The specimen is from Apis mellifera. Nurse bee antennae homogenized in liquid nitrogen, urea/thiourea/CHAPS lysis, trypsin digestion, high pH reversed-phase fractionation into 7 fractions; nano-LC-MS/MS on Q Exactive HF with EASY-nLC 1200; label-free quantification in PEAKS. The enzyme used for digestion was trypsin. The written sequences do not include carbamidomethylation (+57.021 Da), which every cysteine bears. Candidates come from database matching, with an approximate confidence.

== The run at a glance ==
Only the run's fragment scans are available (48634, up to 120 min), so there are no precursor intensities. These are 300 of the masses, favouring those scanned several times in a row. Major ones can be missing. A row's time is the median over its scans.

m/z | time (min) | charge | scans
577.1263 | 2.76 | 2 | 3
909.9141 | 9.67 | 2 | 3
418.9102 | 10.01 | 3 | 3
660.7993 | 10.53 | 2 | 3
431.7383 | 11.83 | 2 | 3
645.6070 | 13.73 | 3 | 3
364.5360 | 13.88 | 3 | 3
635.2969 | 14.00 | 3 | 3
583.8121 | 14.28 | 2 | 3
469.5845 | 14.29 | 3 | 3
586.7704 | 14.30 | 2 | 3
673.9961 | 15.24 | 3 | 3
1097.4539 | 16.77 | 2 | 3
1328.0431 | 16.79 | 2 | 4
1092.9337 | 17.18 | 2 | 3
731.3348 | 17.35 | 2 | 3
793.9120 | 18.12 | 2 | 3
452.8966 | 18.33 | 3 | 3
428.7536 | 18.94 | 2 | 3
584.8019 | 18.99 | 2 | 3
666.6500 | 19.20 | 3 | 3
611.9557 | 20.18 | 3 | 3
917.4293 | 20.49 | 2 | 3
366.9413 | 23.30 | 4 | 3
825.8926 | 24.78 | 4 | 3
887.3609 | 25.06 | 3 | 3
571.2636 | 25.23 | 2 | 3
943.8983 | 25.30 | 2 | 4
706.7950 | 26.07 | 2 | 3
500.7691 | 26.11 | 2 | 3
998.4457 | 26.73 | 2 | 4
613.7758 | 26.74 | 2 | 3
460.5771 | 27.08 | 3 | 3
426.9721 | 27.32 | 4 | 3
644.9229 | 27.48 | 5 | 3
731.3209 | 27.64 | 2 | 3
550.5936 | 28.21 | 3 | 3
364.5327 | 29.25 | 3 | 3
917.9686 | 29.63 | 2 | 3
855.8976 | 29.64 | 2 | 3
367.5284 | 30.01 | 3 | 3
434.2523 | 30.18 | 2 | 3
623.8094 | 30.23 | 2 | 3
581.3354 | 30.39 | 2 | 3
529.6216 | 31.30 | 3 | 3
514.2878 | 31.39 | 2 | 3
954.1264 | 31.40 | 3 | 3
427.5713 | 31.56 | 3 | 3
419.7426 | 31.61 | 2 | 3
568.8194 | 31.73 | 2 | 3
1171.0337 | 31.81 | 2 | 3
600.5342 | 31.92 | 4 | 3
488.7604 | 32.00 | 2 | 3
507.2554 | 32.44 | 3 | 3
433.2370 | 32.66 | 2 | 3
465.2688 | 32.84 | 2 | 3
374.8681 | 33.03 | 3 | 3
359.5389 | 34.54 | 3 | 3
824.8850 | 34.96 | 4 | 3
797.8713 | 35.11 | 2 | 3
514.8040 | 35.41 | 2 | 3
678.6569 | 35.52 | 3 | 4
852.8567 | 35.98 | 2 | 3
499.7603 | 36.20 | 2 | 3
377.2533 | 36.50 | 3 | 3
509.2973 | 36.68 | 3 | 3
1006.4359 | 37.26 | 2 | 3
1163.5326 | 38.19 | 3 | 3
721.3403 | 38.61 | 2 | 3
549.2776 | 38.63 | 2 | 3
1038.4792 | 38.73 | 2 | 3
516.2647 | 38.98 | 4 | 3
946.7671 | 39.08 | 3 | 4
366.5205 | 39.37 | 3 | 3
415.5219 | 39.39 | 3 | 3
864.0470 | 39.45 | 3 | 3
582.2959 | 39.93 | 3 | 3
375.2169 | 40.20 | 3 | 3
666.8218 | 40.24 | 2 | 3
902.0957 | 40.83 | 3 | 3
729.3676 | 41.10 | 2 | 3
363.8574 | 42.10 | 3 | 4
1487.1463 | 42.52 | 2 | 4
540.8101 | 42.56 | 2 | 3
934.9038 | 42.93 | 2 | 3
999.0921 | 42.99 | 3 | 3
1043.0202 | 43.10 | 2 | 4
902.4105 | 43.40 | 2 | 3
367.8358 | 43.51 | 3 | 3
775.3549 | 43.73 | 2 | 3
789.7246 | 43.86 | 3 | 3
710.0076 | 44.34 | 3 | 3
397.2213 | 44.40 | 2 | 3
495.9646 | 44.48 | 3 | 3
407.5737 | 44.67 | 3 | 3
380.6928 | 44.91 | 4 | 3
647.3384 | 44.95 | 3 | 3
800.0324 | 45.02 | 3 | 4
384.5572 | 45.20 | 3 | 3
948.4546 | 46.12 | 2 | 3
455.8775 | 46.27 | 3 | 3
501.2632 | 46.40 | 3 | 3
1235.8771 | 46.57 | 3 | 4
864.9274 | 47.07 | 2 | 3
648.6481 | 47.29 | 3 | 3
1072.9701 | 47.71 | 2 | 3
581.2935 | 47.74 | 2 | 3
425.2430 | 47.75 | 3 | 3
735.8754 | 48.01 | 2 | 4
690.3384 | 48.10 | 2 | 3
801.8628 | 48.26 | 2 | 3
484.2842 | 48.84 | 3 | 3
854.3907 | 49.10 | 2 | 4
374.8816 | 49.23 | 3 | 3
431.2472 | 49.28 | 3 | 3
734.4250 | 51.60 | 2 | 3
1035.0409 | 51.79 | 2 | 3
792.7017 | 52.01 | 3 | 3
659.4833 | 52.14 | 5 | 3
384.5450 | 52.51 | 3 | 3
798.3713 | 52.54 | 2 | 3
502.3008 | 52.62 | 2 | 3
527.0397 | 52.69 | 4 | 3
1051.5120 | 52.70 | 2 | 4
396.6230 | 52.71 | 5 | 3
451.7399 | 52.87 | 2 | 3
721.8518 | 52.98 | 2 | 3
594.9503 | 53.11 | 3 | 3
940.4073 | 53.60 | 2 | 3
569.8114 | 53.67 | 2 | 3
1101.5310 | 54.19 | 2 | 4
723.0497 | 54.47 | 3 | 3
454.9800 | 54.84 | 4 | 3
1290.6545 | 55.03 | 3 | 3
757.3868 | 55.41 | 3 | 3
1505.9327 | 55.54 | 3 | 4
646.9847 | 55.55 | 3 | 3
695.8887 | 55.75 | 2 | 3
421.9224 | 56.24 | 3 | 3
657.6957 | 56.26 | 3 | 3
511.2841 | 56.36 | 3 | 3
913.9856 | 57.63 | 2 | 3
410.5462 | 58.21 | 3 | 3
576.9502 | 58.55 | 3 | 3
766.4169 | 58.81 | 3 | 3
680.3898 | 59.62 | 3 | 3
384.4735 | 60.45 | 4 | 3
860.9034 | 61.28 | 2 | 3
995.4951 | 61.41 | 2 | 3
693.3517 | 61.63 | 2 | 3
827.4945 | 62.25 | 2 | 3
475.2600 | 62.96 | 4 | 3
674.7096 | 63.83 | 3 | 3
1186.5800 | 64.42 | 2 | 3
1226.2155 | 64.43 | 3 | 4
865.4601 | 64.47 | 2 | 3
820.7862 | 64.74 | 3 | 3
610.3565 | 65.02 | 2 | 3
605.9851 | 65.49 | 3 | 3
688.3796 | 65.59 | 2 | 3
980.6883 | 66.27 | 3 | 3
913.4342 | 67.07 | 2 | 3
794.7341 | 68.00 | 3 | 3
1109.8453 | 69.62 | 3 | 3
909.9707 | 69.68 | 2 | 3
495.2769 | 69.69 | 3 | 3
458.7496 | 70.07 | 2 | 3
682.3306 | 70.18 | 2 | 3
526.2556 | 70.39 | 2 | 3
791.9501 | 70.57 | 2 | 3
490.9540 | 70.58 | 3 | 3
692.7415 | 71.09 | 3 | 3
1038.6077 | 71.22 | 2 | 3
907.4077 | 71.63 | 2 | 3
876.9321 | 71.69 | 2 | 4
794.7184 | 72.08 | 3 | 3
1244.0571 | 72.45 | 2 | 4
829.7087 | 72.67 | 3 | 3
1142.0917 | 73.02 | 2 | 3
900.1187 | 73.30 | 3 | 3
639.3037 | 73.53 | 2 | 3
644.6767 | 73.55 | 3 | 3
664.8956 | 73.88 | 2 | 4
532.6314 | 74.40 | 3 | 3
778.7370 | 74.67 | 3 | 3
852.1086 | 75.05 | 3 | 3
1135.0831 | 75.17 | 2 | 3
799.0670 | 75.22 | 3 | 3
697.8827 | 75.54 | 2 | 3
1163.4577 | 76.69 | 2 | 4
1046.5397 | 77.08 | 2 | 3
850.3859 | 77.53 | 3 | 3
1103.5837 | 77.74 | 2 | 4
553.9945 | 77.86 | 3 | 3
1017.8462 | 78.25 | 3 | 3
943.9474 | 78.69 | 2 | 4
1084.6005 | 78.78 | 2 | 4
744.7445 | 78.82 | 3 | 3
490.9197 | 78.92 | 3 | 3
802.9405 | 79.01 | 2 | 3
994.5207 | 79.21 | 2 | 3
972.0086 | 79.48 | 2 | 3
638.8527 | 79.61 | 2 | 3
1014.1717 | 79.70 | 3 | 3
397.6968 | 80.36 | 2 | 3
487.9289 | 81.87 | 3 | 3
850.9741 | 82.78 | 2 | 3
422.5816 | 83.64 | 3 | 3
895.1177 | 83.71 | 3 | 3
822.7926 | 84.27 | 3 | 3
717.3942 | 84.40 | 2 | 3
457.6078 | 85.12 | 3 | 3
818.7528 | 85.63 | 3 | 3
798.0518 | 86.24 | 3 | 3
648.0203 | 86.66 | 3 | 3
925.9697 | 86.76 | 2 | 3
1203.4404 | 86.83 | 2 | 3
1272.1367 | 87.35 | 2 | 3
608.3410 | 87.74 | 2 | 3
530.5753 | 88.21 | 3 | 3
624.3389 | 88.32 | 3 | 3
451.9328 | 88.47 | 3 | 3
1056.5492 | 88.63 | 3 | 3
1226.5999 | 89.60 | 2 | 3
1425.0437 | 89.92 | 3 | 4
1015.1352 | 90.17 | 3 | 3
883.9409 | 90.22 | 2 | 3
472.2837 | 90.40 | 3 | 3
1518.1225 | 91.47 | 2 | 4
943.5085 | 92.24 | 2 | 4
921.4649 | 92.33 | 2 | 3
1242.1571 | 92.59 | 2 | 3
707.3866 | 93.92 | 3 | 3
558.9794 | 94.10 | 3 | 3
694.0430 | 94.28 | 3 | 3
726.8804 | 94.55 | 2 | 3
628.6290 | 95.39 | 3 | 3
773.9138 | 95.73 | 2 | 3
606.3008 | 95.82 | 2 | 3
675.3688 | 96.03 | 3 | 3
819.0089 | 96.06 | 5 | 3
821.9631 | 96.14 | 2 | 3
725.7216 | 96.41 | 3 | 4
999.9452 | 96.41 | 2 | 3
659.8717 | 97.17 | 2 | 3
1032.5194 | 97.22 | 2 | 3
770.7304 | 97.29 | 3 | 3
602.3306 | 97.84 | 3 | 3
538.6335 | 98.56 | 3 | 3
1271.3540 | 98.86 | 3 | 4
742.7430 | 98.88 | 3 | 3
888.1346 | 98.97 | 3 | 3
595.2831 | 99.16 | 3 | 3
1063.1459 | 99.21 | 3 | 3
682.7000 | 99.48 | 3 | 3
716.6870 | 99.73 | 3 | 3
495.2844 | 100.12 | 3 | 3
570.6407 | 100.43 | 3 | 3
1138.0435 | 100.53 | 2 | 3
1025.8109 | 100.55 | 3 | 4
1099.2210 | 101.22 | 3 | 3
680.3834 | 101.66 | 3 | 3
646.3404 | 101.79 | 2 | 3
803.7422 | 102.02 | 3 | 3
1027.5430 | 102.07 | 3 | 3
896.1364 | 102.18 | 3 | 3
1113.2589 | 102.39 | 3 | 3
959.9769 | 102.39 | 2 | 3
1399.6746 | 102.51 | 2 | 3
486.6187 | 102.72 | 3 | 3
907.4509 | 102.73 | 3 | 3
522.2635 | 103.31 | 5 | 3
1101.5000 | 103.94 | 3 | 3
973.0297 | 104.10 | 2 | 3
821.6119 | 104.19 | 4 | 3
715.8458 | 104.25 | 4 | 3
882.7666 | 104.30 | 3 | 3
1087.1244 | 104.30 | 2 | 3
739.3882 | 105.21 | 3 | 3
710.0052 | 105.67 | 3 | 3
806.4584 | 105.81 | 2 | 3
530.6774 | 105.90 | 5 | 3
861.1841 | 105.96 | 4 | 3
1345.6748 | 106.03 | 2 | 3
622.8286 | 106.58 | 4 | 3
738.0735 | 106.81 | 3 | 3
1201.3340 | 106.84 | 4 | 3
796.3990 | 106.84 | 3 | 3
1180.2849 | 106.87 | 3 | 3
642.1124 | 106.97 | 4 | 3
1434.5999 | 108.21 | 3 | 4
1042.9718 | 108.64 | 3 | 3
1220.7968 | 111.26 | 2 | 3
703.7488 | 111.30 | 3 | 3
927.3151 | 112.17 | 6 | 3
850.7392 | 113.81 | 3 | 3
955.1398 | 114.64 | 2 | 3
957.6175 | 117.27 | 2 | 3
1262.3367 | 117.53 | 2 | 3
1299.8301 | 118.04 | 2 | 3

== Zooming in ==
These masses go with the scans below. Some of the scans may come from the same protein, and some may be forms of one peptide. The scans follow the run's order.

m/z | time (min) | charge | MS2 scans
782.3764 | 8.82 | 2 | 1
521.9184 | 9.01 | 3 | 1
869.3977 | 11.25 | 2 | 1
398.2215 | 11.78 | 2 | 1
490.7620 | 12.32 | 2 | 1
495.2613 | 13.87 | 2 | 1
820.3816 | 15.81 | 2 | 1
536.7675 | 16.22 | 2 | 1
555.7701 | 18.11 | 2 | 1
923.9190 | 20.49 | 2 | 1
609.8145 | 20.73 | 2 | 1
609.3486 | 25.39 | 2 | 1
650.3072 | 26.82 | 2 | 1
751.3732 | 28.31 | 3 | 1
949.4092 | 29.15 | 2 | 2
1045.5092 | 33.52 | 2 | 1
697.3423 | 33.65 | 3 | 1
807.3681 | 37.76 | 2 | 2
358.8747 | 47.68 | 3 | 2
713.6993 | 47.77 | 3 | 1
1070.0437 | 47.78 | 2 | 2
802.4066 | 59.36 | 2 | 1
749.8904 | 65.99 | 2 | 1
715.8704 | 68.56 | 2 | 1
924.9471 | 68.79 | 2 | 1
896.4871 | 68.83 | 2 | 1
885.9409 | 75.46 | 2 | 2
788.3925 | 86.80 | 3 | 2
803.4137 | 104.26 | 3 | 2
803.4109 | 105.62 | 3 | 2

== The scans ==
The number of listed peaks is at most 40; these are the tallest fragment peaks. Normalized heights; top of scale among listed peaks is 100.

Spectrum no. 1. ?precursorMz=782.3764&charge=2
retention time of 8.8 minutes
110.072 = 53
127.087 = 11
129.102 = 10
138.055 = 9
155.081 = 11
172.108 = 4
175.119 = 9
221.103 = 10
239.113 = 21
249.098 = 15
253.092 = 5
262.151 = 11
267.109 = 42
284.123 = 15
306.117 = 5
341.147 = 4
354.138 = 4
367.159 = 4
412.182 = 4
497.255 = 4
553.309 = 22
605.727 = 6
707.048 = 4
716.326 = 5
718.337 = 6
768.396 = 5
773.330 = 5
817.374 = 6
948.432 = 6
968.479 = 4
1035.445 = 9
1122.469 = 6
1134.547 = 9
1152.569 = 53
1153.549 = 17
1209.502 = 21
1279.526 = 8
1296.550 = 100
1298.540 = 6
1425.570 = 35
Peak assignments: [(553.309, "y5"), (768.396, "y7"), (968.479, "y9"), (1152.569, "y11"), (718.337, "y14++"), (412.182, "b5"), (129.102, "y1-H2O"), (1134.547, "y11-H2O"), (284.123, "internal-PGE"), (341.147, "internal-GPGE"), (110.072, "Imm-H")]
First choice: AGPGEPSEATNPHTAK
ID confidence: 90%
Source protein: non-specific serine/threonine protein kinase (LOC409821, A0A7M7KXL5)
Looks chimeric with: HESSSSMTSHTESR, 2+, precursor 781.83. Ions: y1 175.119, y2 262.151, b2 267.109, b3 354.138, y6 716.326, y7 817.374, y9 1035.445, y12 1296.550

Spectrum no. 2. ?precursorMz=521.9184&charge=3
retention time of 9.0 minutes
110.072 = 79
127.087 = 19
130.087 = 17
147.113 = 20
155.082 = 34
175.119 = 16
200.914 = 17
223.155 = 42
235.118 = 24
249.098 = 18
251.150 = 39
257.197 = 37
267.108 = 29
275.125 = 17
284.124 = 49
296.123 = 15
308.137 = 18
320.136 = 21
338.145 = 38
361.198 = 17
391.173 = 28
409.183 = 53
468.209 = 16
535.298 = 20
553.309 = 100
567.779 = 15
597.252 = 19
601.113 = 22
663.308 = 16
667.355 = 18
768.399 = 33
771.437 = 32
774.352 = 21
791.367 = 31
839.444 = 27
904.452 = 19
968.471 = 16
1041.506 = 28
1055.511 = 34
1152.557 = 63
Same neutral mass as scan 1, in a different charge state and at about the same time. Recurring here: that scan's y5, y7, y9 and y11.
Peak assignments: [(147.113, "y1"), (553.309, "y5"), (667.355, "y6"), (768.399, "y7"), (839.444, "y8"), (968.471, "y9"), (1055.511, "y10"), (1152.557, "y11"), (130.087, "y1-NH3"), (535.298, "y5-H2O"), (567.779, "y11-H2O++"), (284.124, "internal-PGE"), (468.209, "internal-PGEPS"), (597.252, "internal-PGEPSE"), (110.072, "Imm-H")]
First choice: AGPGEPSEATNPHTAK
ID confidence: 99%
Source protein: non-specific serine/threonine protein kinase (LOC409821, A0A7M7KXL5)

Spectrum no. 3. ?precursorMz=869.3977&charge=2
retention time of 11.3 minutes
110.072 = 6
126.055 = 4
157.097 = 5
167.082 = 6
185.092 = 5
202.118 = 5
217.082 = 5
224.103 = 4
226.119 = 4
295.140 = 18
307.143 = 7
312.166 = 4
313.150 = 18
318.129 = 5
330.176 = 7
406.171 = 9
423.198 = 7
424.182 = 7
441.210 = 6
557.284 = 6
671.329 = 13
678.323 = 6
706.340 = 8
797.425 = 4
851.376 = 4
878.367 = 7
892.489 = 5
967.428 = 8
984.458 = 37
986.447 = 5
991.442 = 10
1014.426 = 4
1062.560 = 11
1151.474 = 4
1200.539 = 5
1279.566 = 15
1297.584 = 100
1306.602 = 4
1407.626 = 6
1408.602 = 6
Peak assignments: [(307.143, "y2"), (557.284, "y4"), (671.329, "y5"), (984.458, "y8"), (1200.539, "y10"), (1297.584, "y11"), (226.119, "b3"), (313.150, "b4"), (441.210, "b5"), (967.428, "y8-NH3"), (1279.566, "y11-H2O"), (1407.626, "y12-H2O"), (1408.602, "y12-NH3"), (295.140, "b4-H2O"), (423.198, "b5-H2O"), (424.182, "b5-NH3"), (157.097, "internal-PS-CO"), (167.082, "internal-PS-H2O"), (185.092, "internal-PS"), (217.082, "internal-SE"), (678.323, "internal-PTDNHL"), (110.072, "Imm-H")]
First choice: AGPSQPSEPTDNHLCK
ID confidence: 99%
Source protein: non-specific serine/threonine protein kinase (LOC409821, A0A7M7KXL5)

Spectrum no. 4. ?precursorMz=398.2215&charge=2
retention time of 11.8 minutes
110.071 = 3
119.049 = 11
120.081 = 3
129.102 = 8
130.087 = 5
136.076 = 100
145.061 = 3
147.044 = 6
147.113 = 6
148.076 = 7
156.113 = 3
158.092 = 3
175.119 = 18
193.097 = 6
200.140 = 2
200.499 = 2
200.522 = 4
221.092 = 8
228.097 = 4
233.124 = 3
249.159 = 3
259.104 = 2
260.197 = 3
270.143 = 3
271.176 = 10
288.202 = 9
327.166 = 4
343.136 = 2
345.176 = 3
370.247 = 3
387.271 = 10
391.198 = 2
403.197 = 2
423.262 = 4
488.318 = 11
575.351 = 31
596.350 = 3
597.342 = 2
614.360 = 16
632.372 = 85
Peak assignments: [(175.119, "y1"), (288.202, "y2"), (387.271, "y3"), (488.318, "y4"), (575.351, "y5"), (632.372, "y6"), (221.092, "b2"), (158.092, "y1-NH3"), (271.176, "y2-NH3"), (370.247, "y3-NH3"), (614.360, "y6-H2O"), (193.097, "a2"), (145.061, "internal-GS"), (345.176, "internal-GSTV"), (136.076, "Imm-Y")]
First choice: YGSTVLR
ID confidence: 95%
Source protein: UDP-glucuronosyltransferase 1-1 isoform X1 (LOC107965199, A0A7M7ITZ0)

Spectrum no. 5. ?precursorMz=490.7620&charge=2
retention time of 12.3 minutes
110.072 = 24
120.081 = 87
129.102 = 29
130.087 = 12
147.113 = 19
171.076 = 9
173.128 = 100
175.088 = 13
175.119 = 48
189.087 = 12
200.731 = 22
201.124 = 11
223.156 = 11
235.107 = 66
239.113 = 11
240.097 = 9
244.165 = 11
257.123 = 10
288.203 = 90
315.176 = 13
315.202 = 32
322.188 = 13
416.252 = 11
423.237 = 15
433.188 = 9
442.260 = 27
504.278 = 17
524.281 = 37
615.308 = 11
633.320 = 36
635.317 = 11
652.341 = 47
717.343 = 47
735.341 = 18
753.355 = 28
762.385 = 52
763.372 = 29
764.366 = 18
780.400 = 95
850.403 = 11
Peak assignments: [(175.119, "y1"), (322.188, "y2"), (423.237, "y3"), (524.281, "y4"), (652.341, "y5"), (780.400, "y6"), (201.124, "b2"), (635.317, "y5-NH3"), (762.385, "y6-H2O"), (763.372, "y6-NH3"), (173.128, "a2"), (257.123, "internal-QQ"), (120.081, "Imm-F")]
First choice: SIQQTTFR
ID confidence: 99%
Source protein: non-specific serine/threonine protein kinase (LOC409821, A0A7M7KXL5)

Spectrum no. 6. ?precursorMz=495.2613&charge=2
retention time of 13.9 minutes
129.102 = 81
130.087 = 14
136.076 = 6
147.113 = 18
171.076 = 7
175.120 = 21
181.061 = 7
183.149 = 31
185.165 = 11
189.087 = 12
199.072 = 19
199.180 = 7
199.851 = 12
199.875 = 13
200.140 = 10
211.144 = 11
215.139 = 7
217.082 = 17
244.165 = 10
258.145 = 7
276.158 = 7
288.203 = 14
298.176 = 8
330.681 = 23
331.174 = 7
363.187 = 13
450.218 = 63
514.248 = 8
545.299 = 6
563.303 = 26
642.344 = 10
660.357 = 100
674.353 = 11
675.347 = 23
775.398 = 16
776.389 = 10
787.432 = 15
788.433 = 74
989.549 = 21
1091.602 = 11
Peak assignments: [(147.113, "y1"), (276.158, "y2"), (363.187, "y3"), (450.218, "y4"), (563.303, "y5"), (660.357, "y6"), (330.681, "y6++"), (217.082, "b2"), (129.102, "y1-H2O"), (130.087, "y1-NH3"), (258.145, "y2-H2O"), (642.344, "y6-H2O"), (199.072, "b2-H2O"), (189.087, "a2"), (183.149, "internal-LP-CO"), (211.144, "internal-LP"), (298.176, "internal-SLP"), (514.248, "internal-PISSE")]
First choice: ESLPISSEK
ID confidence: 99%
Source protein: F-actin-capping protein subunit alpha (552486, A0A7M7GPN5)

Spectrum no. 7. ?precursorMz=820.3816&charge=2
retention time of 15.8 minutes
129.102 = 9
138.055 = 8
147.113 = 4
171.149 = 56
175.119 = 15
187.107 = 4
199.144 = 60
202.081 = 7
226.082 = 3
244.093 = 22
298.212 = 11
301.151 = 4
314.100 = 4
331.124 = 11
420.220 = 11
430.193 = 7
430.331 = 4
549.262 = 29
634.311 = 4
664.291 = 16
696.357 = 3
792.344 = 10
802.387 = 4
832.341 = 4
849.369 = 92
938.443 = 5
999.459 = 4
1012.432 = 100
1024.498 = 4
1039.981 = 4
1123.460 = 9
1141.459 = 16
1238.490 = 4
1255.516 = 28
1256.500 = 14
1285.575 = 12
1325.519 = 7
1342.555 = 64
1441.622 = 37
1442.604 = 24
Peak assignments: [(175.119, "y1"), (420.220, "y4"), (549.262, "y5"), (664.291, "y6"), (792.344, "y7"), (849.369, "y8"), (1012.432, "y9"), (1255.516, "y11"), (1342.555, "y12"), (1441.622, "y13"), (199.144, "b2"), (298.212, "b3"), (832.341, "y8-NH3"), (1123.460, "y10-H2O"), (1238.490, "y11-NH3"), (1325.519, "y12-NH3"), (171.149, "a2"), (187.107, "internal-VS"), (202.081, "internal-SN"), (226.082, "internal-NE-H2O"), (244.093, "internal-NE"), (301.151, "internal-VSN"), (331.124, "internal-SNE"), (430.193, "internal-VSNE")]
First choice: VVVSNEYGQDESSAR
ID confidence: 99%
Source protein: non-specific serine/threonine protein kinase (LOC409821, A0A7M7KXL5)

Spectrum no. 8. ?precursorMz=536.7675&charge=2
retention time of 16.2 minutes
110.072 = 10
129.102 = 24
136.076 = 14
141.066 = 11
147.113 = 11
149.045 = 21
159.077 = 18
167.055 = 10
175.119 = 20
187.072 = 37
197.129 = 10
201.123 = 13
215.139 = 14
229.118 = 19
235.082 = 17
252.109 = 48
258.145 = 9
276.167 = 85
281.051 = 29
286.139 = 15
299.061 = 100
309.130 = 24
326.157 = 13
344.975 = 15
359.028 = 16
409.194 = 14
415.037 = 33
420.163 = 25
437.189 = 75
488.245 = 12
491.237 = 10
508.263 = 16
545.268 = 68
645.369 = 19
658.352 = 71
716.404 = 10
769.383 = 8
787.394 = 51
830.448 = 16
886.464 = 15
Peak assignments: [(175.119, "y1"), (276.167, "y2"), (488.245, "y4"), (545.268, "y5"), (658.352, "y6"), (787.394, "y7"), (886.464, "y8"), (187.072, "b2"), (286.139, "b3"), (769.383, "y7-H2O"), (159.077, "a2"), (258.145, "a3"), (201.123, "internal-EV-CO"), (229.118, "internal-EV")]
First choice: GEVELGPDTR
ID confidence: 99%
Source protein: non-specific serine/threonine protein kinase (LOC409821, A0A7M7KXL5)

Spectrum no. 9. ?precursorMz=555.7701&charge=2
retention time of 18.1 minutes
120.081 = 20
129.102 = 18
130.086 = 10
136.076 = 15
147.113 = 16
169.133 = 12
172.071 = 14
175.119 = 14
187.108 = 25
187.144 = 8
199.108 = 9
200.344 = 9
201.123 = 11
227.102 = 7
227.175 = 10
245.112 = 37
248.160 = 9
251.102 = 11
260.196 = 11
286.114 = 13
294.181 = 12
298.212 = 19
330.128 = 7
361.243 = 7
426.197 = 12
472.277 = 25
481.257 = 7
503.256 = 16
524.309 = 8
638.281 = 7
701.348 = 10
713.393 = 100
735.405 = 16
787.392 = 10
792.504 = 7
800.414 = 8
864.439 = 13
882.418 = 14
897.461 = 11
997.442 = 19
Peak assignments: [(147.113, "y1"), (248.160, "y2"), (361.243, "y3"), (524.309, "y4"), (882.418, "y7"), (997.442, "y8"), (129.102, "y1-H2O"), (130.086, "y1-NH3"), (201.123, "a2"), (136.076, "Imm-Y")]
First choice: IDNEDYLTK
ID confidence: 99%
Source protein: non-specific serine/threonine protein kinase (LOC409821, A0A7M7KXL5)
Looks chimeric with: LTPVNDPDLK, 2+, precursor 556.30. Ions: y2 260.196, y4 472.277, y6 701.348, y7 800.414, y8 897.461

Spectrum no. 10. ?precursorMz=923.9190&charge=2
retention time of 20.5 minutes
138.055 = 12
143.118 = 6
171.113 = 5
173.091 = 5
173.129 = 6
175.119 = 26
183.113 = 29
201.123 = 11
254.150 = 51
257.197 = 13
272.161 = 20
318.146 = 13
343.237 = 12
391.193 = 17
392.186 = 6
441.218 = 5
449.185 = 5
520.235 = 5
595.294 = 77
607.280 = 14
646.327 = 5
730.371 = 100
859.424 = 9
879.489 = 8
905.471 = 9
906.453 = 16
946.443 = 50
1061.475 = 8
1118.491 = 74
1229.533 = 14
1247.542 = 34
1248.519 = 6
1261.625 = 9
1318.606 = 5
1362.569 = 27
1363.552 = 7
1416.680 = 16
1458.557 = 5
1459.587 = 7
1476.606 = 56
Peak assignments: [(175.119, "y1"), (391.193, "y3"), (520.235, "y4"), (730.371, "y6"), (859.424, "y7"), (946.443, "y8"), (1061.475, "y9"), (1118.491, "y10"), (1247.542, "y11"), (1362.569, "y12"), (1476.606, "y13"), (201.123, "b2"), (272.161, "b3"), (1229.533, "y11-H2O"), (1459.587, "y13-NH3"), (183.113, "b2-H2O"), (254.150, "b3-H2O"), (173.129, "a2"), (143.118, "internal-AV-CO"), (171.113, "internal-AV"), (173.091, "internal-TA")]
First choice: VTAVNDEGDSEPLESER
ID confidence: 99%
Source protein: non-specific serine/threonine protein kinase (LOC409821, A0A7M7KXL5)

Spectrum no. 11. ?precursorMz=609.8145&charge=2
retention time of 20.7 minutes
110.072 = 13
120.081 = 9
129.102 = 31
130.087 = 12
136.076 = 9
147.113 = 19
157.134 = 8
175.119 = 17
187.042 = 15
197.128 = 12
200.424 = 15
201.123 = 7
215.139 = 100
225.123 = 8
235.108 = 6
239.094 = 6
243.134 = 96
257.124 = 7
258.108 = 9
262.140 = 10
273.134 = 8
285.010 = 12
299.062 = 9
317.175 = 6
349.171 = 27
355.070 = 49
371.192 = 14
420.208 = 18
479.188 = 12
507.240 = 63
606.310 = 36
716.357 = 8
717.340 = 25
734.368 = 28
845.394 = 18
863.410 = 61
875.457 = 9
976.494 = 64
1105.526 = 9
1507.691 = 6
Peak assignments: [(147.113, "y1"), (262.140, "y2"), (349.171, "y3"), (420.208, "y4"), (507.240, "y5"), (606.310, "y6"), (734.368, "y7"), (863.410, "y8"), (976.494, "y9"), (243.134, "b2"), (129.102, "y1-H2O"), (130.087, "y1-NH3"), (716.357, "y7-H2O"), (717.340, "y7-NH3"), (845.394, "y8-H2O"), (225.123, "b2-H2O"), (215.139, "a2"), (258.108, "internal-EQ"), (371.192, "internal-IEQ")]
First choice: LEIEQVSASDK
ID confidence: 99%
Source protein: non-specific serine/threonine protein kinase (LOC409821, A0A7M7KXL5)

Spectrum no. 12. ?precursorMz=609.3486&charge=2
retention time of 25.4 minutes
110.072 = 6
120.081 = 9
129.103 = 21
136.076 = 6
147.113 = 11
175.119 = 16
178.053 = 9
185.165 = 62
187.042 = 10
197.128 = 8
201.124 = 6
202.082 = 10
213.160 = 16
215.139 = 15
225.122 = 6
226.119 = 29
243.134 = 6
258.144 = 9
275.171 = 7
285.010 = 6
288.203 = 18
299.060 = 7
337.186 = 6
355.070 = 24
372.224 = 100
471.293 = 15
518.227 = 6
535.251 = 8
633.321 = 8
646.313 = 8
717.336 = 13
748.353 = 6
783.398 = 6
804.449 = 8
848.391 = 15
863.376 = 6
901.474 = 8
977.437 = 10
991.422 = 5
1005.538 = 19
Peak assignments: [(147.113, "y1"), (275.171, "y2"), (372.224, "y3"), (471.293, "y4"), (1005.538, "y9"), (213.160, "b2"), (129.103, "y1-H2O"), (258.144, "y2-NH3"), (185.165, "a2"), (197.128, "internal-VP"), (202.082, "internal-NS"), (226.119, "internal-PQ"), (120.081, "Imm-F")]
First choice: LVNSSFVVPQK
ID confidence: 99%
Source protein: UDP-glucuronosyltransferase 1-1 isoform X1 (LOC107965199, A0A7M7ITZ0)

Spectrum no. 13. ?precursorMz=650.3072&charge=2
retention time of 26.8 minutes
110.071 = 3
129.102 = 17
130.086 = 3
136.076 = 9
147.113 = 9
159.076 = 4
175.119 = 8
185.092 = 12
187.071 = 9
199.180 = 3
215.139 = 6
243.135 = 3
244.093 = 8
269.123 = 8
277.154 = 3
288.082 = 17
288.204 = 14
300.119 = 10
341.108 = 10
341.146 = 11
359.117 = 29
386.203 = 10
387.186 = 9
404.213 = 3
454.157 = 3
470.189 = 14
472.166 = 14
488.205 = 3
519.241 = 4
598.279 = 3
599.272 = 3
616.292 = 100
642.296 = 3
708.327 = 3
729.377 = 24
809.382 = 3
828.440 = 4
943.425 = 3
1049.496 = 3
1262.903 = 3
Peak assignments: [(147.113, "y1"), (404.213, "y3"), (519.241, "y4"), (616.292, "y5"), (729.377, "y6"), (828.440, "y7"), (185.092, "b2"), (300.119, "b3"), (472.166, "b5"), (129.102, "y1-H2O"), (130.086, "y1-NH3"), (386.203, "y3-H2O"), (387.186, "y3-NH3"), (598.279, "y5-H2O"), (599.272, "y5-NH3"), (454.157, "b5-H2O"), (159.076, "internal-AD-CO"), (187.071, "internal-AD"), (244.093, "internal-DQ"), (288.082, "internal-DGD"), (341.146, "internal-PDQ"), (359.117, "internal-ADGD"), (470.189, "internal-PDQE")]
First choice: [Acetyl]-AADGDVIPDQEK
ID confidence: 99%
Source protein: F-actin-capping protein subunit alpha (552486, A0A7M7GPN5)

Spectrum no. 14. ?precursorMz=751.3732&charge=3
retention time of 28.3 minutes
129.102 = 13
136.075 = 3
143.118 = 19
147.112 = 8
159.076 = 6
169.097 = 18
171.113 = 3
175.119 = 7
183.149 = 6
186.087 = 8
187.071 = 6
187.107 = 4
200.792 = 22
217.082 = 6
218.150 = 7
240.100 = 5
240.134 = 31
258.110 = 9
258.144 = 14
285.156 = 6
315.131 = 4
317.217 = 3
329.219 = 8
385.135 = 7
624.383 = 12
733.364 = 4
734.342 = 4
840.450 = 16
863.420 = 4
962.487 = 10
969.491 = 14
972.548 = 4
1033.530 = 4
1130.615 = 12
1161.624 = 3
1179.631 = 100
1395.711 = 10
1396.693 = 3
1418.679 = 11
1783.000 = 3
Peak assignments: [(147.112, "y1"), (218.150, "y2"), (317.217, "y3"), (624.383, "y6"), (840.450, "y8"), (969.491, "y9"), (1179.631, "y11"), (1395.711, "y13"), (187.107, "b2"), (258.144, "b3"), (129.102, "y1-H2O"), (1161.624, "y11-H2O"), (169.097, "b2-H2O"), (240.134, "b3-H2O"), (143.118, "internal-AV-CO"), (159.076, "internal-SA"), (171.113, "internal-AV"), (186.087, "internal-NA"), (187.071, "internal-EG"), (217.082, "internal-ES"), (258.110, "internal-AEG"), (285.156, "internal-AVN"), (315.131, "internal-NAE")]
First choice: VSAVNAEGESEPLETDHGIVAK
ID confidence: 90%
Source protein: non-specific serine/threonine protein kinase (LOC409821, A0A7M7KXL5)

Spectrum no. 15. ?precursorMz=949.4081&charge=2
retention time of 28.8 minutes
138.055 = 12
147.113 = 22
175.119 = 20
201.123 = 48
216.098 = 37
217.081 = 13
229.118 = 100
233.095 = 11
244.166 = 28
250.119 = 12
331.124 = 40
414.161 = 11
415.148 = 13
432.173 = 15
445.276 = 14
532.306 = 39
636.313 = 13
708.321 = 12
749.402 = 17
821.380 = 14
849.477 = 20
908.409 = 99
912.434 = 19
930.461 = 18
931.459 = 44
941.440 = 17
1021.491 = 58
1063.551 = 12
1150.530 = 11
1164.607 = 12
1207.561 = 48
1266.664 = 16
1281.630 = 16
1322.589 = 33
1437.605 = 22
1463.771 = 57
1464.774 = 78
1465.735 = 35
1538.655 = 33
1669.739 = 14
Peak assignments: [(147.113, "y1"), (445.276, "y4"), (532.306, "y5"), (821.380, "y7"), (908.409, "y8"), (1021.491, "y9"), (1150.530, "y10"), (1207.561, "y11"), (1322.589, "y12"), (1437.605, "y13"), (1538.655, "y14"), (229.118, "b2"), (201.123, "a2"), (217.081, "internal-TD"), (233.095, "internal-MT")]
First choice: VEMTDDGEISCESGQLK
ID confidence: 99%
Source protein: non-specific serine/threonine protein kinase (LOC409821, A0A7M7KXL5)

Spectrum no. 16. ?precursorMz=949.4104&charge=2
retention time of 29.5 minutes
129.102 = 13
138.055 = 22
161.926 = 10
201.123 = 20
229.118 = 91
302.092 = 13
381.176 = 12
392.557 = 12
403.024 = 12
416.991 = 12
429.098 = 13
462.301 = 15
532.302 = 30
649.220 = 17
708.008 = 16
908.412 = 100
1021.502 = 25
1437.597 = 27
Same precursor as scan 15. Shared peaks include that scan's b2, y5, y8, y9 and y13.
Peak assignments: [(532.302, "y5"), (908.412, "y8"), (1021.502, "y9"), (1437.597, "y13"), (229.118, "b2"), (129.102, "y1-H2O"), (201.123, "a2")]
First choice: VEMTDDGEISCESGQLK
ID confidence: 90%
Source protein: non-specific serine/threonine protein kinase (LOC409821, A0A7M7KXL5)

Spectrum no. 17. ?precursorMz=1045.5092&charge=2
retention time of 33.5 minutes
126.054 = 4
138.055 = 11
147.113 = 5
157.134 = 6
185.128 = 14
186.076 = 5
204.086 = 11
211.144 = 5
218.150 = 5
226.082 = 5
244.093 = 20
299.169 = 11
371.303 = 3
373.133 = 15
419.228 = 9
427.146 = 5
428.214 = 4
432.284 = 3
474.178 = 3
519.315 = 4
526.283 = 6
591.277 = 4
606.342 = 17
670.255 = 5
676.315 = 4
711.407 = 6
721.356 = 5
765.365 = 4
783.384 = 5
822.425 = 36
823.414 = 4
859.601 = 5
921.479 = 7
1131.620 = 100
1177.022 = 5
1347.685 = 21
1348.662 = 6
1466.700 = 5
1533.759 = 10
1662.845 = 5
Peak assignments: [(147.113, "y1"), (218.150, "y2"), (432.284, "y4"), (519.315, "y5"), (606.342, "y6"), (822.425, "y8"), (921.479, "y9"), (1131.620, "y11"), (1347.685, "y13"), (1533.759, "y15"), (185.128, "b2"), (299.169, "b3"), (428.214, "b4"), (157.134, "a2"), (211.144, "internal-PL"), (226.082, "internal-NE-H2O"), (244.093, "internal-NE"), (373.133, "internal-NEE"), (526.283, "internal-PLVTD")]
First choice: AINEEGESEPLVTDSSTIAK
ID confidence: 99%
Source protein: non-specific serine/threonine protein kinase (LOC409821, A0A7M7KXL5)

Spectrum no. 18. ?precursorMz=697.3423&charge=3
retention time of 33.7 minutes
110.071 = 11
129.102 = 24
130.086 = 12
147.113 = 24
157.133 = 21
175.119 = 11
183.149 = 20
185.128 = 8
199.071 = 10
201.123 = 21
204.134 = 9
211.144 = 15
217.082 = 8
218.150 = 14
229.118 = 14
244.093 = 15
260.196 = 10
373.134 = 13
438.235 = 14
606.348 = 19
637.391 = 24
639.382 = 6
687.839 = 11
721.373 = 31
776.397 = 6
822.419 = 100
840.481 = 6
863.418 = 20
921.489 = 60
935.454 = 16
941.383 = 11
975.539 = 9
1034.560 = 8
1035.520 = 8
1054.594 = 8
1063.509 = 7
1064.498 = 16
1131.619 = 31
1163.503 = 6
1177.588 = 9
Same neutral mass as scan 17, in a different charge state and at about the same time. Recurring here: that scan's b2, y1, y2, y6, y8, y9 and y11.
Peak assignments: [(147.113, "y1"), (218.150, "y2"), (606.348, "y6"), (721.373, "y7"), (822.419, "y8"), (921.489, "y9"), (1131.619, "y11"), (185.128, "b2"), (129.102, "y1-H2O"), (130.086, "y1-NH3"), (201.123, "y2-NH3"), (941.383, "b9-H2O"), (157.133, "a2"), (183.149, "internal-PL-CO"), (199.071, "internal-ES-H2O"), (211.144, "internal-PL"), (217.082, "internal-ES"), (244.093, "internal-NE"), (373.134, "internal-NEE")]
First choice: AINEEGESEPLVTDSSTIAK
ID confidence: 90%
Source protein: non-specific serine/threonine protein kinase (LOC409821, A0A7M7KXL5)

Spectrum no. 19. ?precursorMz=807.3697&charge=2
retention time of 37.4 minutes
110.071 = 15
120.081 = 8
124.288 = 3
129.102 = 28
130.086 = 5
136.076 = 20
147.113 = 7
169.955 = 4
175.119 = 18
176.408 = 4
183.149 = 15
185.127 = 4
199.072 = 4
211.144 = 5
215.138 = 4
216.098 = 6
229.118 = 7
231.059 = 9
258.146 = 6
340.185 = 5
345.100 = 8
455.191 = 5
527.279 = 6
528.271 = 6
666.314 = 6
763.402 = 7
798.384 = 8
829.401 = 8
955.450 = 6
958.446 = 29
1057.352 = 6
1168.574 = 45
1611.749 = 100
Peak assignments: [(147.113, "y1"), (829.401, "y6"), (958.446, "y7"), (1168.574, "y9"), (231.059, "b2"), (345.100, "b4"), (129.102, "y1-H2O"), (130.086, "y1-NH3"), (258.146, "y2-H2O"), (216.098, "internal-GGT"), (340.185, "internal-PIE"), (455.191, "internal-YYQ"), (136.076, "Imm-Y")]
First choice: DDGGTPIEYYQVEK
ID confidence: 90%
Source protein: non-specific serine/threonine protein kinase (LOC409821, A0A7M7KXL5)

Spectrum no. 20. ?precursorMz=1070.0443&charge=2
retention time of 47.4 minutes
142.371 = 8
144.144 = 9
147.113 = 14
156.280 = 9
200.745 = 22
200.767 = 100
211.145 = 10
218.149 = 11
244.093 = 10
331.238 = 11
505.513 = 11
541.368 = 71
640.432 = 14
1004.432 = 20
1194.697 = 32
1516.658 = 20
Peak assignments: [(147.113, "y1"), (218.149, "y2"), (331.238, "y3"), (541.368, "y5"), (640.432, "y6"), (1194.697, "y11"), (211.145, "internal-PL"), (244.093, "internal-NE")]
First choice: AVNEEGESEPLQTDVPIIAK
ID confidence: 90%
Source protein: non-specific serine/threonine protein kinase (LOC409821, A0A7M7KXL5)

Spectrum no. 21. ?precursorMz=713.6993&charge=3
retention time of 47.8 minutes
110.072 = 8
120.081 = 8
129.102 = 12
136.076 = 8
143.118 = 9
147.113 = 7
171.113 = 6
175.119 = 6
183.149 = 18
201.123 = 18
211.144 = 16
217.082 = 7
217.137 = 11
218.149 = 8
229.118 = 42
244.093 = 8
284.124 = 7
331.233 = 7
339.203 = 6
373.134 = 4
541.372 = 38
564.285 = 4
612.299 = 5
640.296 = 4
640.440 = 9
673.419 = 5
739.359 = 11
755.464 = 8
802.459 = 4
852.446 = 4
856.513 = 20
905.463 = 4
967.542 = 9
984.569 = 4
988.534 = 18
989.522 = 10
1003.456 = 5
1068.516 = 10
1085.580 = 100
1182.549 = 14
The same neutral mass as scan 20, at another charge and at about the same time. Shared peaks include scan 20's y1, y2, y3, y5 and y6.
Peak assignments: [(147.113, "y1"), (218.149, "y2"), (331.233, "y3"), (541.372, "y5"), (640.440, "y6"), (755.464, "y7"), (856.513, "y8"), (984.569, "y9"), (171.113, "b2"), (129.102, "y1-H2O"), (201.123, "y2-NH3"), (967.542, "y9-NH3"), (143.118, "a2"), (339.203, "internal-PLQ"), (373.134, "internal-NEE")]
First choice: AVNEEGESEPLQTDVPIIAK
ID confidence: 90%
Source protein: non-specific serine/threonine protein kinase (LOC409821, A0A7M7KXL5)

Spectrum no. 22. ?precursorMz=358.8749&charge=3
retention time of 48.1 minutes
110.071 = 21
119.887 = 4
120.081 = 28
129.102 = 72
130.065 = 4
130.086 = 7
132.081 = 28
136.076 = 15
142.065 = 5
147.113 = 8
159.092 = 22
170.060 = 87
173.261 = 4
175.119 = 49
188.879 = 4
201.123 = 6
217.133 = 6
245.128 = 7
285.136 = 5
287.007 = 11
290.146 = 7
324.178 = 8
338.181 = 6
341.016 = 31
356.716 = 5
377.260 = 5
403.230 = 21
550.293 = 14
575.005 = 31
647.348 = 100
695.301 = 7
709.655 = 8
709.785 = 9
Peak assignments: [(175.119, "y1"), (290.146, "y2"), (403.230, "y3"), (550.293, "y4"), (647.348, "y5"), (324.178, "y5++"), (120.081, "Imm-F"), (159.092, "Imm-W")]
First choice: WLKPFIDR
ID confidence: 99%
Source protein: non-specific serine/threonine protein kinase (LOC409821, A0A7M7KXL5)

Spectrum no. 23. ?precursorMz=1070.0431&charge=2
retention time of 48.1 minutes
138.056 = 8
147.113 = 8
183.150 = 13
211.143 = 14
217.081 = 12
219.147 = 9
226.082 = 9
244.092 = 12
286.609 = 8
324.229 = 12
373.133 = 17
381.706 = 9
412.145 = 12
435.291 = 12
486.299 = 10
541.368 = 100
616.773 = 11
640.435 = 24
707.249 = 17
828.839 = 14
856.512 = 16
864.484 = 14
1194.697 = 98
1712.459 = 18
The same precursor as scan 20. Recurring here: that scan's y1, y5, y6 and y11.
Peak assignments: [(147.113, "y1"), (541.368, "y5"), (640.435, "y6"), (856.512, "y8"), (1194.697, "y11"), (183.150, "internal-PL-CO"), (211.143, "internal-PL"), (217.081, "internal-ES"), (226.082, "internal-NE-H2O"), (244.092, "internal-NE"), (324.229, "internal-PII"), (373.133, "internal-NEE")]
First choice: AVNEEGESEPLQTDVPIIAK
ID confidence: 90%
Source protein: non-specific serine/threonine protein kinase (LOC409821, A0A7M7KXL5)

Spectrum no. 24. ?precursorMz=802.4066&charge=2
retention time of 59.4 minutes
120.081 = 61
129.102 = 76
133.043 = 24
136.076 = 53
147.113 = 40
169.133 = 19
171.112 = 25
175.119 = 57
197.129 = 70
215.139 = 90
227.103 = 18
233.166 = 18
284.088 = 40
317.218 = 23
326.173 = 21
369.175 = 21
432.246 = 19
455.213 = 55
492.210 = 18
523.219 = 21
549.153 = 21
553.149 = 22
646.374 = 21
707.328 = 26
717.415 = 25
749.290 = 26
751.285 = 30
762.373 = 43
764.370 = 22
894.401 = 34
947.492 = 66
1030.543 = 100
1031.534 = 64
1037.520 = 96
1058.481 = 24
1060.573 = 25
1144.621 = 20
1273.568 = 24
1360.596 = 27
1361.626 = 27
Peak assignments: [(147.113, "y1"), (317.218, "y3"), (432.246, "y4"), (646.374, "y6"), (717.415, "y7"), (947.492, "y9"), (1060.573, "y10"), (129.102, "y1-H2O"), (215.139, "a2")]
First choice: EIEGDITEATIDGLK
ID confidence: 99%
Source protein: non-specific serine/threonine protein kinase (LOC409821, A0A7M7KXL5)

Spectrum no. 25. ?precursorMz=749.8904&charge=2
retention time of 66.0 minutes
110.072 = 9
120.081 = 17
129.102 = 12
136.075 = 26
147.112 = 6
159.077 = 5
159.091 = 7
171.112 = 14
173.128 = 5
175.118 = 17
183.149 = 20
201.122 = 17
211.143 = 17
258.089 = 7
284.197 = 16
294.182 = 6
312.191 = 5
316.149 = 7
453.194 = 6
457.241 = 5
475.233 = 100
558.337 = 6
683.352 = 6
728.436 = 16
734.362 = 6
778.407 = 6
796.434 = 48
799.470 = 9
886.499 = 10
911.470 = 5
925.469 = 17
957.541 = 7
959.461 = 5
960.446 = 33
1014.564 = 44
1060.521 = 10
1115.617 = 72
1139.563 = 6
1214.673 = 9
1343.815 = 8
Peak assignments: [(147.112, "y1"), (475.233, "y4"), (959.461, "y8"), (1060.521, "y9"), (911.470, "b8"), (129.102, "y1-H2O"), (201.122, "a2"), (294.182, "internal-PLT-H2O"), (312.191, "internal-PLT"), (683.352, "internal-PLTGQW"), (159.091, "Imm-W")]
First choice: LDPLTGQWIPCAK
ID confidence: 90%
Source protein: non-specific serine/threonine protein kinase (LOC409821, A0A7M7KXL5)

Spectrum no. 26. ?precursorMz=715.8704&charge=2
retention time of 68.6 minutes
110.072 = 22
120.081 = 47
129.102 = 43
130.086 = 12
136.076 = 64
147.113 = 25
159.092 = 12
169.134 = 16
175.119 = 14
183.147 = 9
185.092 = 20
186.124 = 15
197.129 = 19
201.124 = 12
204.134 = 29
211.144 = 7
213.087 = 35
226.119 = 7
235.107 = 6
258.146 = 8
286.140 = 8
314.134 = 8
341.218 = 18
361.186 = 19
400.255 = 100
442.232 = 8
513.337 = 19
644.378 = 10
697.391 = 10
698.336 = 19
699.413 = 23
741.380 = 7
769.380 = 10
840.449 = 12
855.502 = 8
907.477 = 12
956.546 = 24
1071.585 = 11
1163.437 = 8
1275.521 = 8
Peak assignments: [(147.113, "y1"), (204.134, "y2"), (400.255, "y4"), (513.337, "y5"), (699.413, "y6"), (855.502, "y8"), (956.546, "y9"), (1071.585, "y10"), (129.102, "y1-H2O"), (130.086, "y1-NH3"), (186.124, "y2-H2O"), (235.107, "a2"), (169.134, "internal-PV-CO"), (183.147, "internal-LP-CO"), (185.092, "internal-DP-CO"), (197.129, "internal-PV"), (211.144, "internal-LP"), (213.087, "internal-DP"), (258.146, "internal-TGV"), (314.134, "internal-PDT"), (120.081, "Imm-F"), (159.092, "Imm-W")]
First choice: FDPDTGVWLPVGK
ID confidence: 99%
Source protein: non-specific serine/threonine protein kinase (LOC409821, A0A7M7KXL5)

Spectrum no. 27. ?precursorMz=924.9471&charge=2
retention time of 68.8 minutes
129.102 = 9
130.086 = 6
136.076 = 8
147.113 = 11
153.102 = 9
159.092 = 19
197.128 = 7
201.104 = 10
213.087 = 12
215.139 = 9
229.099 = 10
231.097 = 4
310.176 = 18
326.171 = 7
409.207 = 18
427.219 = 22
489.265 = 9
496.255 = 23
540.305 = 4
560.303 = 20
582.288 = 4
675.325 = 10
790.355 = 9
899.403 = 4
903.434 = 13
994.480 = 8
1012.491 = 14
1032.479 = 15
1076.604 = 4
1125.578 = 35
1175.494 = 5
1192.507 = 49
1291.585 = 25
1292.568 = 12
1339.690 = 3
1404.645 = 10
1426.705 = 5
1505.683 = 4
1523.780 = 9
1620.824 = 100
Peak assignments: [(147.113, "y1"), (489.265, "y5"), (560.303, "y6"), (675.325, "y7"), (790.355, "y8"), (903.434, "y9"), (1032.479, "y10"), (1192.507, "y11"), (1291.585, "y12"), (1404.645, "y13"), (231.097, "b2"), (129.102, "y1-H2O"), (130.086, "y1-NH3"), (1175.494, "y11-NH3"), (213.087, "b2-H2O"), (326.171, "b3-H2O"), (427.219, "b4-H2O"), (540.305, "b5-H2O"), (197.128, "internal-TL-H2O"), (215.139, "internal-TL")]
First choice: ETLTLVCELDDAGGEVK
ID confidence: 99%
Source protein: non-specific serine/threonine protein kinase (LOC409821, A0A7M7KXL5)

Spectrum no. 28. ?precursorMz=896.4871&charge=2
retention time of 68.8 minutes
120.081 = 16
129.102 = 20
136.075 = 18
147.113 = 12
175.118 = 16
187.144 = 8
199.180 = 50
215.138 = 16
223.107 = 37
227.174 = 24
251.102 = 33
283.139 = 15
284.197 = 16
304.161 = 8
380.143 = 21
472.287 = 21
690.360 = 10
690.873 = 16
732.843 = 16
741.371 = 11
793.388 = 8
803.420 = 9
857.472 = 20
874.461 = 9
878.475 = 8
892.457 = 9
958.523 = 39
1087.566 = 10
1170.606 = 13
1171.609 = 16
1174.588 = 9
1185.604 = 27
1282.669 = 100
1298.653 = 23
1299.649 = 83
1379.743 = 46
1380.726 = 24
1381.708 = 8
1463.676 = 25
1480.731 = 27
Peak assignments: [(147.113, "y1"), (874.461, "y7"), (1185.604, "y10"), (1282.669, "y11"), (1379.743, "y12"), (690.360, "y12++"), (227.174, "b2"), (284.197, "b3"), (129.102, "y1-H2O"), (199.180, "a2")]
First choice: IIGEPPPDVTWVINNK
ID confidence: 90%
Source protein: non-specific serine/threonine protein kinase (LOC409821, A0A7M7KXL5)

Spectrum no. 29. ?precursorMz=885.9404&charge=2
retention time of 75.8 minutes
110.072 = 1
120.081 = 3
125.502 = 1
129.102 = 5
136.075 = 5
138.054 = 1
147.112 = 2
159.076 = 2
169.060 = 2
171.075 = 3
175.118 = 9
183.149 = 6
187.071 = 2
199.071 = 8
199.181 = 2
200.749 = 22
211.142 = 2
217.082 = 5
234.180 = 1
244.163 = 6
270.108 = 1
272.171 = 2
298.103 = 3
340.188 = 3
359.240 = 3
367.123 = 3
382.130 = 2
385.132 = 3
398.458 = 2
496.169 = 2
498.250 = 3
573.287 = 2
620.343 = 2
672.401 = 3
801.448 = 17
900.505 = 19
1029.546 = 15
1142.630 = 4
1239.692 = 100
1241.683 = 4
Peak assignments: [(175.118, "y1"), (359.240, "y3"), (672.401, "y6"), (801.448, "y7"), (900.505, "y8"), (1029.546, "y9"), (1142.630, "y10"), (1239.692, "y11"), (620.343, "y11++"), (187.071, "b2"), (169.060, "b2-H2O"), (298.103, "b3-H2O"), (385.132, "b4-H2O"), (159.076, "a2"), (183.149, "internal-PL-CO"), (199.071, "internal-ES-H2O"), (211.142, "internal-PL"), (217.082, "internal-ES"), (340.188, "internal-EPL")]
First choice: EGESEPLEVEEAILAR
ID confidence: 99%
Source protein: non-specific serine/threonine protein kinase (LOC409821, A0A7M7KXL5)

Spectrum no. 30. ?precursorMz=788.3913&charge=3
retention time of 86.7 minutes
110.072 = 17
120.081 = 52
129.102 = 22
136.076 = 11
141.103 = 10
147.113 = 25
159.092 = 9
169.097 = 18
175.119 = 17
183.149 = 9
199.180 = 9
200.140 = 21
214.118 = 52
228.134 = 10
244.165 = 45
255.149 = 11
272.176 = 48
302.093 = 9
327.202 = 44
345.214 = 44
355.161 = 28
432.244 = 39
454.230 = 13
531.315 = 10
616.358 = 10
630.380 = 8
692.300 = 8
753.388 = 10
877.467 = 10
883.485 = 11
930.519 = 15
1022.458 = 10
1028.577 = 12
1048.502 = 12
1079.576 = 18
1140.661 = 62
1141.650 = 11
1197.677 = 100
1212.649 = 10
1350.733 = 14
Peak assignments: [(147.113, "y1"), (244.165, "y2"), (345.214, "y3"), (616.358, "y6"), (877.467, "y8"), (1212.649, "y11"), (753.388, "b7"), (129.102, "y1-H2O"), (327.202, "y3-H2O"), (272.176, "a2"), (355.161, "internal-PAGE"), (454.230, "internal-PAGEV"), (120.081, "Imm-F"), (159.092, "Imm-W")]
First choice: WIPAGEVGPDETSFNFTGLTPK
ID confidence: 90%
Source protein: non-specific serine/threonine protein kinase (LOC409821, A0A7M7KXL5)
Looks chimeric with: VNLISPASTIAVGPLSNVVVSPTK, 3+, precursor 788.46. Ions: b2 214.118, y4 432.244, y5 531.315, y6 630.380, b9 883.485, y9 930.519, y11 1140.661, y12 1197.677

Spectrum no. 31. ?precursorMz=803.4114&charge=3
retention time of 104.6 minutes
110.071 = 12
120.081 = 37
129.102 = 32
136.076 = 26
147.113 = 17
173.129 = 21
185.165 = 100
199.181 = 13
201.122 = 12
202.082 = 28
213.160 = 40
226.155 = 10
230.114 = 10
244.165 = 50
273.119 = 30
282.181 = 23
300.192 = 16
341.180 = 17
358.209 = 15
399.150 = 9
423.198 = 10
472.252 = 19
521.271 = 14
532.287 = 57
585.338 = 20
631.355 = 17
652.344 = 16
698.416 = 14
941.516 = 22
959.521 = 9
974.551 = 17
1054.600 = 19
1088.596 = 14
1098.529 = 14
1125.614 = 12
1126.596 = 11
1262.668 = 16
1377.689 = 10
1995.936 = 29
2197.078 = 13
Peak assignments: [(147.113, "y1"), (244.165, "y2"), (358.209, "y3"), (472.252, "y4"), (585.338, "y5"), (698.416, "y6"), (941.516, "y8"), (1054.600, "y9"), (1125.614, "y10"), (1262.668, "y11"), (1377.689, "y12"), (1995.936, "y17"), (1098.529, "y19++"), (213.160, "b2"), (300.192, "b3"), (129.102, "y1-H2O"), (226.155, "y2-H2O"), (341.180, "y3-NH3"), (282.181, "b3-H2O"), (185.165, "a2"), (173.129, "internal-SL-CO"), (201.122, "internal-SL"), (230.114, "internal-TQ"), (110.071, "Imm-H")]
First choice: IVSLTQEEMDHALNEILNNPK
ID confidence: 99%
Source protein: UDP-glucuronosyltransferase 1-1 isoform X1 (LOC107965199, A0A7M7ITZ0)

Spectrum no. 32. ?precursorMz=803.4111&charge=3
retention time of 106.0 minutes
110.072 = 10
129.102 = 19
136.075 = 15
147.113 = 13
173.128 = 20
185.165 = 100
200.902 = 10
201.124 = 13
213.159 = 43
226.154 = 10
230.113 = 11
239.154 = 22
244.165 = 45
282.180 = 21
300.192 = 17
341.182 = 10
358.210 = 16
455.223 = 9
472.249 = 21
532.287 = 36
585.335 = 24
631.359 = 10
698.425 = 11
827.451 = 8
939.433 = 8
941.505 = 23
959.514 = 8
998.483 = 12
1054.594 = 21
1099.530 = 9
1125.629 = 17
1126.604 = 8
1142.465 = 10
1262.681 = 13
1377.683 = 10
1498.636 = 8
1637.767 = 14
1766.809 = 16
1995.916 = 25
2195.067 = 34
The same precursor as scan 31. Recurring here: scan 31's y4, y5, y6, y8, y9, y10, y11 and y17.
Peak assignments: [(147.113, "y1"), (244.165, "y2"), (358.210, "y3"), (472.249, "y4"), (585.335, "y5"), (698.425, "y6"), (827.451, "y7"), (941.505, "y8"), (1054.594, "y9"), (1125.629, "y10"), (1262.681, "y11"), (1637.767, "y14"), (1766.809, "y15"), (1995.916, "y17"), (998.483, "y17++"), (213.159, "b2"), (300.192, "b3"), (129.102, "y1-H2O"), (226.154, "y2-H2O"), (341.182, "y3-NH3"), (455.223, "y4-NH3"), (939.433, "y16-NH3++"), (282.180, "b3-H2O"), (185.165, "a2"), (173.128, "internal-SL-CO"), (201.124, "internal-SL"), (230.113, "internal-TQ"), (110.072, "Imm-H")]
First choice: IVSLTQEEMDHALNEILNNPK
ID confidence: 99%
Source protein: UDP-glucuronosyltransferase 1-1 isoform X1 (LOC107965199, A0A7M7ITZ0)

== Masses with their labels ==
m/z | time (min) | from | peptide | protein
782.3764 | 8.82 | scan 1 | AGPGEPSEATNPHTAK | non-specific serine/threonine protein kinase (A0A7M7KXL5)
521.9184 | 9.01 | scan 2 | AGPGEPSEATNPHTAK | non-specific serine/threonine protein kinase (A0A7M7KXL5)
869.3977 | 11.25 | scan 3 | AGPSQPSEPTDNHLCK | non-specific serine/threonine protein kinase (A0A7M7KXL5)
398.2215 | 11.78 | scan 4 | YGSTVLR | UDP-glucuronosyltransferase 1-1 isoform X1 (A0A7M7ITZ0)
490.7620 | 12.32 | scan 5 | SIQQTTFR | non-specific serine/threonine protein kinase (A0A7M7KXL5)
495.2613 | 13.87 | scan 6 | ESLPISSEK | F-actin-capping protein subunit alpha (A0A7M7GPN5)
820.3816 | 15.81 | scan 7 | VVVSNEYGQDESSAR | non-specific serine/threonine protein kinase (A0A7M7KXL5)
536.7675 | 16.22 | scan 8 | GEVELGPDTR | non-specific serine/threonine protein kinase (A0A7M7KXL5)
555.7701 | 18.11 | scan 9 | IDNEDYLTK | non-specific serine/threonine protein kinase (A0A7M7KXL5)
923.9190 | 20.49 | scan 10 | VTAVNDEGDSEPLESER | non-specific serine/threonine protein kinase (A0A7M7KXL5)
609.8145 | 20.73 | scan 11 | LEIEQVSASDK | non-specific serine/threonine protein kinase (A0A7M7KXL5)
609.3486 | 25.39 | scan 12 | LVNSSFVVPQK | UDP-glucuronosyltransferase 1-1 isoform X1 (A0A7M7ITZ0)
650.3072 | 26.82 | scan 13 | [Acetyl]-AADGDVIPDQEK | F-actin-capping protein subunit alpha (A0A7M7GPN5)
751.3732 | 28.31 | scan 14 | VSAVNAEGESEPLETDHGIVAK | non-specific serine/threonine protein kinase (A0A7M7KXL5)
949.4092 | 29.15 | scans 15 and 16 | VEMTDDGEISCESGQLK | non-specific serine/threonine protein kinase (A0A7M7KXL5)
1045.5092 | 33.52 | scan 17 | AINEEGESEPLVTDSSTIAK | non-specific serine/threonine protein kinase (A0A7M7KXL5)
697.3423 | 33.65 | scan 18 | AINEEGESEPLVTDSSTIAK | non-specific serine/threonine protein kinase (A0A7M7KXL5)
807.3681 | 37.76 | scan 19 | DDGGTPIEYYQVEK | non-specific serine/threonine protein kinase (A0A7M7KXL5)
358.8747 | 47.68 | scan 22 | WLKPFIDR | non-specific serine/threonine protein kinase (A0A7M7KXL5)
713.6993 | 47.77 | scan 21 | AVNEEGESEPLQTDVPIIAK | non-specific serine/threonine protein kinase (A0A7M7KXL5)
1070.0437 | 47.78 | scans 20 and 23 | AVNEEGESEPLQTDVPIIAK | non-specific serine/threonine protein kinase (A0A7M7KXL5)
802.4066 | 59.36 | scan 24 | EIEGDITEATIDGLK | non-specific serine/threonine protein kinase (A0A7M7KXL5)
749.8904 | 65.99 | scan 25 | LDPLTGQWIPCAK | non-specific serine/threonine protein kinase (A0A7M7KXL5)
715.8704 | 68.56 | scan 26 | FDPDTGVWLPVGK | non-specific serine/threonine protein kinase (A0A7M7KXL5)
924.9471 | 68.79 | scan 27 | ETLTLVCELDDAGGEVK | non-specific serine/threonine protein kinase (A0A7M7KXL5)
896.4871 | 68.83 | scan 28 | IIGEPPPDVTWVINNK | non-specific serine/threonine protein kinase (A0A7M7KXL5)
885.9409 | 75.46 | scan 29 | EGESEPLEVEEAILAR | non-specific serine/threonine protein kinase (A0A7M7KXL5)
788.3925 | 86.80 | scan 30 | WIPAGEVGPDETSFNFTGLTPK | non-specific serine/threonine protein kinase (A0A7M7KXL5)
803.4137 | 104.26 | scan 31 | IVSLTQEEMDHALNEILNNPK | UDP-glucuronosyltransferase 1-1 isoform X1 (A0A7M7ITZ0)
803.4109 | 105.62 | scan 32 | IVSLTQEEMDHALNEILNNPK | UDP-glucuronosyltransferase 1-1 isoform X1 (A0A7M7ITZ0)

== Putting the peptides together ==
- Scans 1, 2, 3, 5, 7, 8, 9, 10, 11, 14, 15, 16, 17, 18, 19, 20, 21, 22, 23, 24, 25, 26, 27, 28, 29 and 30: 21 peptides of non-specific serine/threonine protein kinase (LOC409821, A0A7M7KXL5). These scans cover residues 45-54, 701-711, 815-829, 2473-2489, 2608-2624, 2887-2901, 3080-3101, 3114-3129, 3215-3230, 3408-3424, 3705-3724, 3880-3888, 4002-4021, 4107-4122, 4125-4132, 4262-4274, 4885-4906, 5036-5059, 5146-5158 and 5427-5440 of its 9562 residues.
- Scans 4, 12, 31 and 32: 3 peptides of UDP-glucuronosyltransferase 1-1 isoform X1 (LOC107965199, A0A7M7ITZ0). These scans cover residues 406-426, 459-465 and 507-517 of its 521 residues.
- Scans 6 and 13: 2 peptides of F-actin-capping protein subunit alpha (552486, A0A7M7GPN5). These scans cover residues 2-13 and 216-224 of its 288 residues.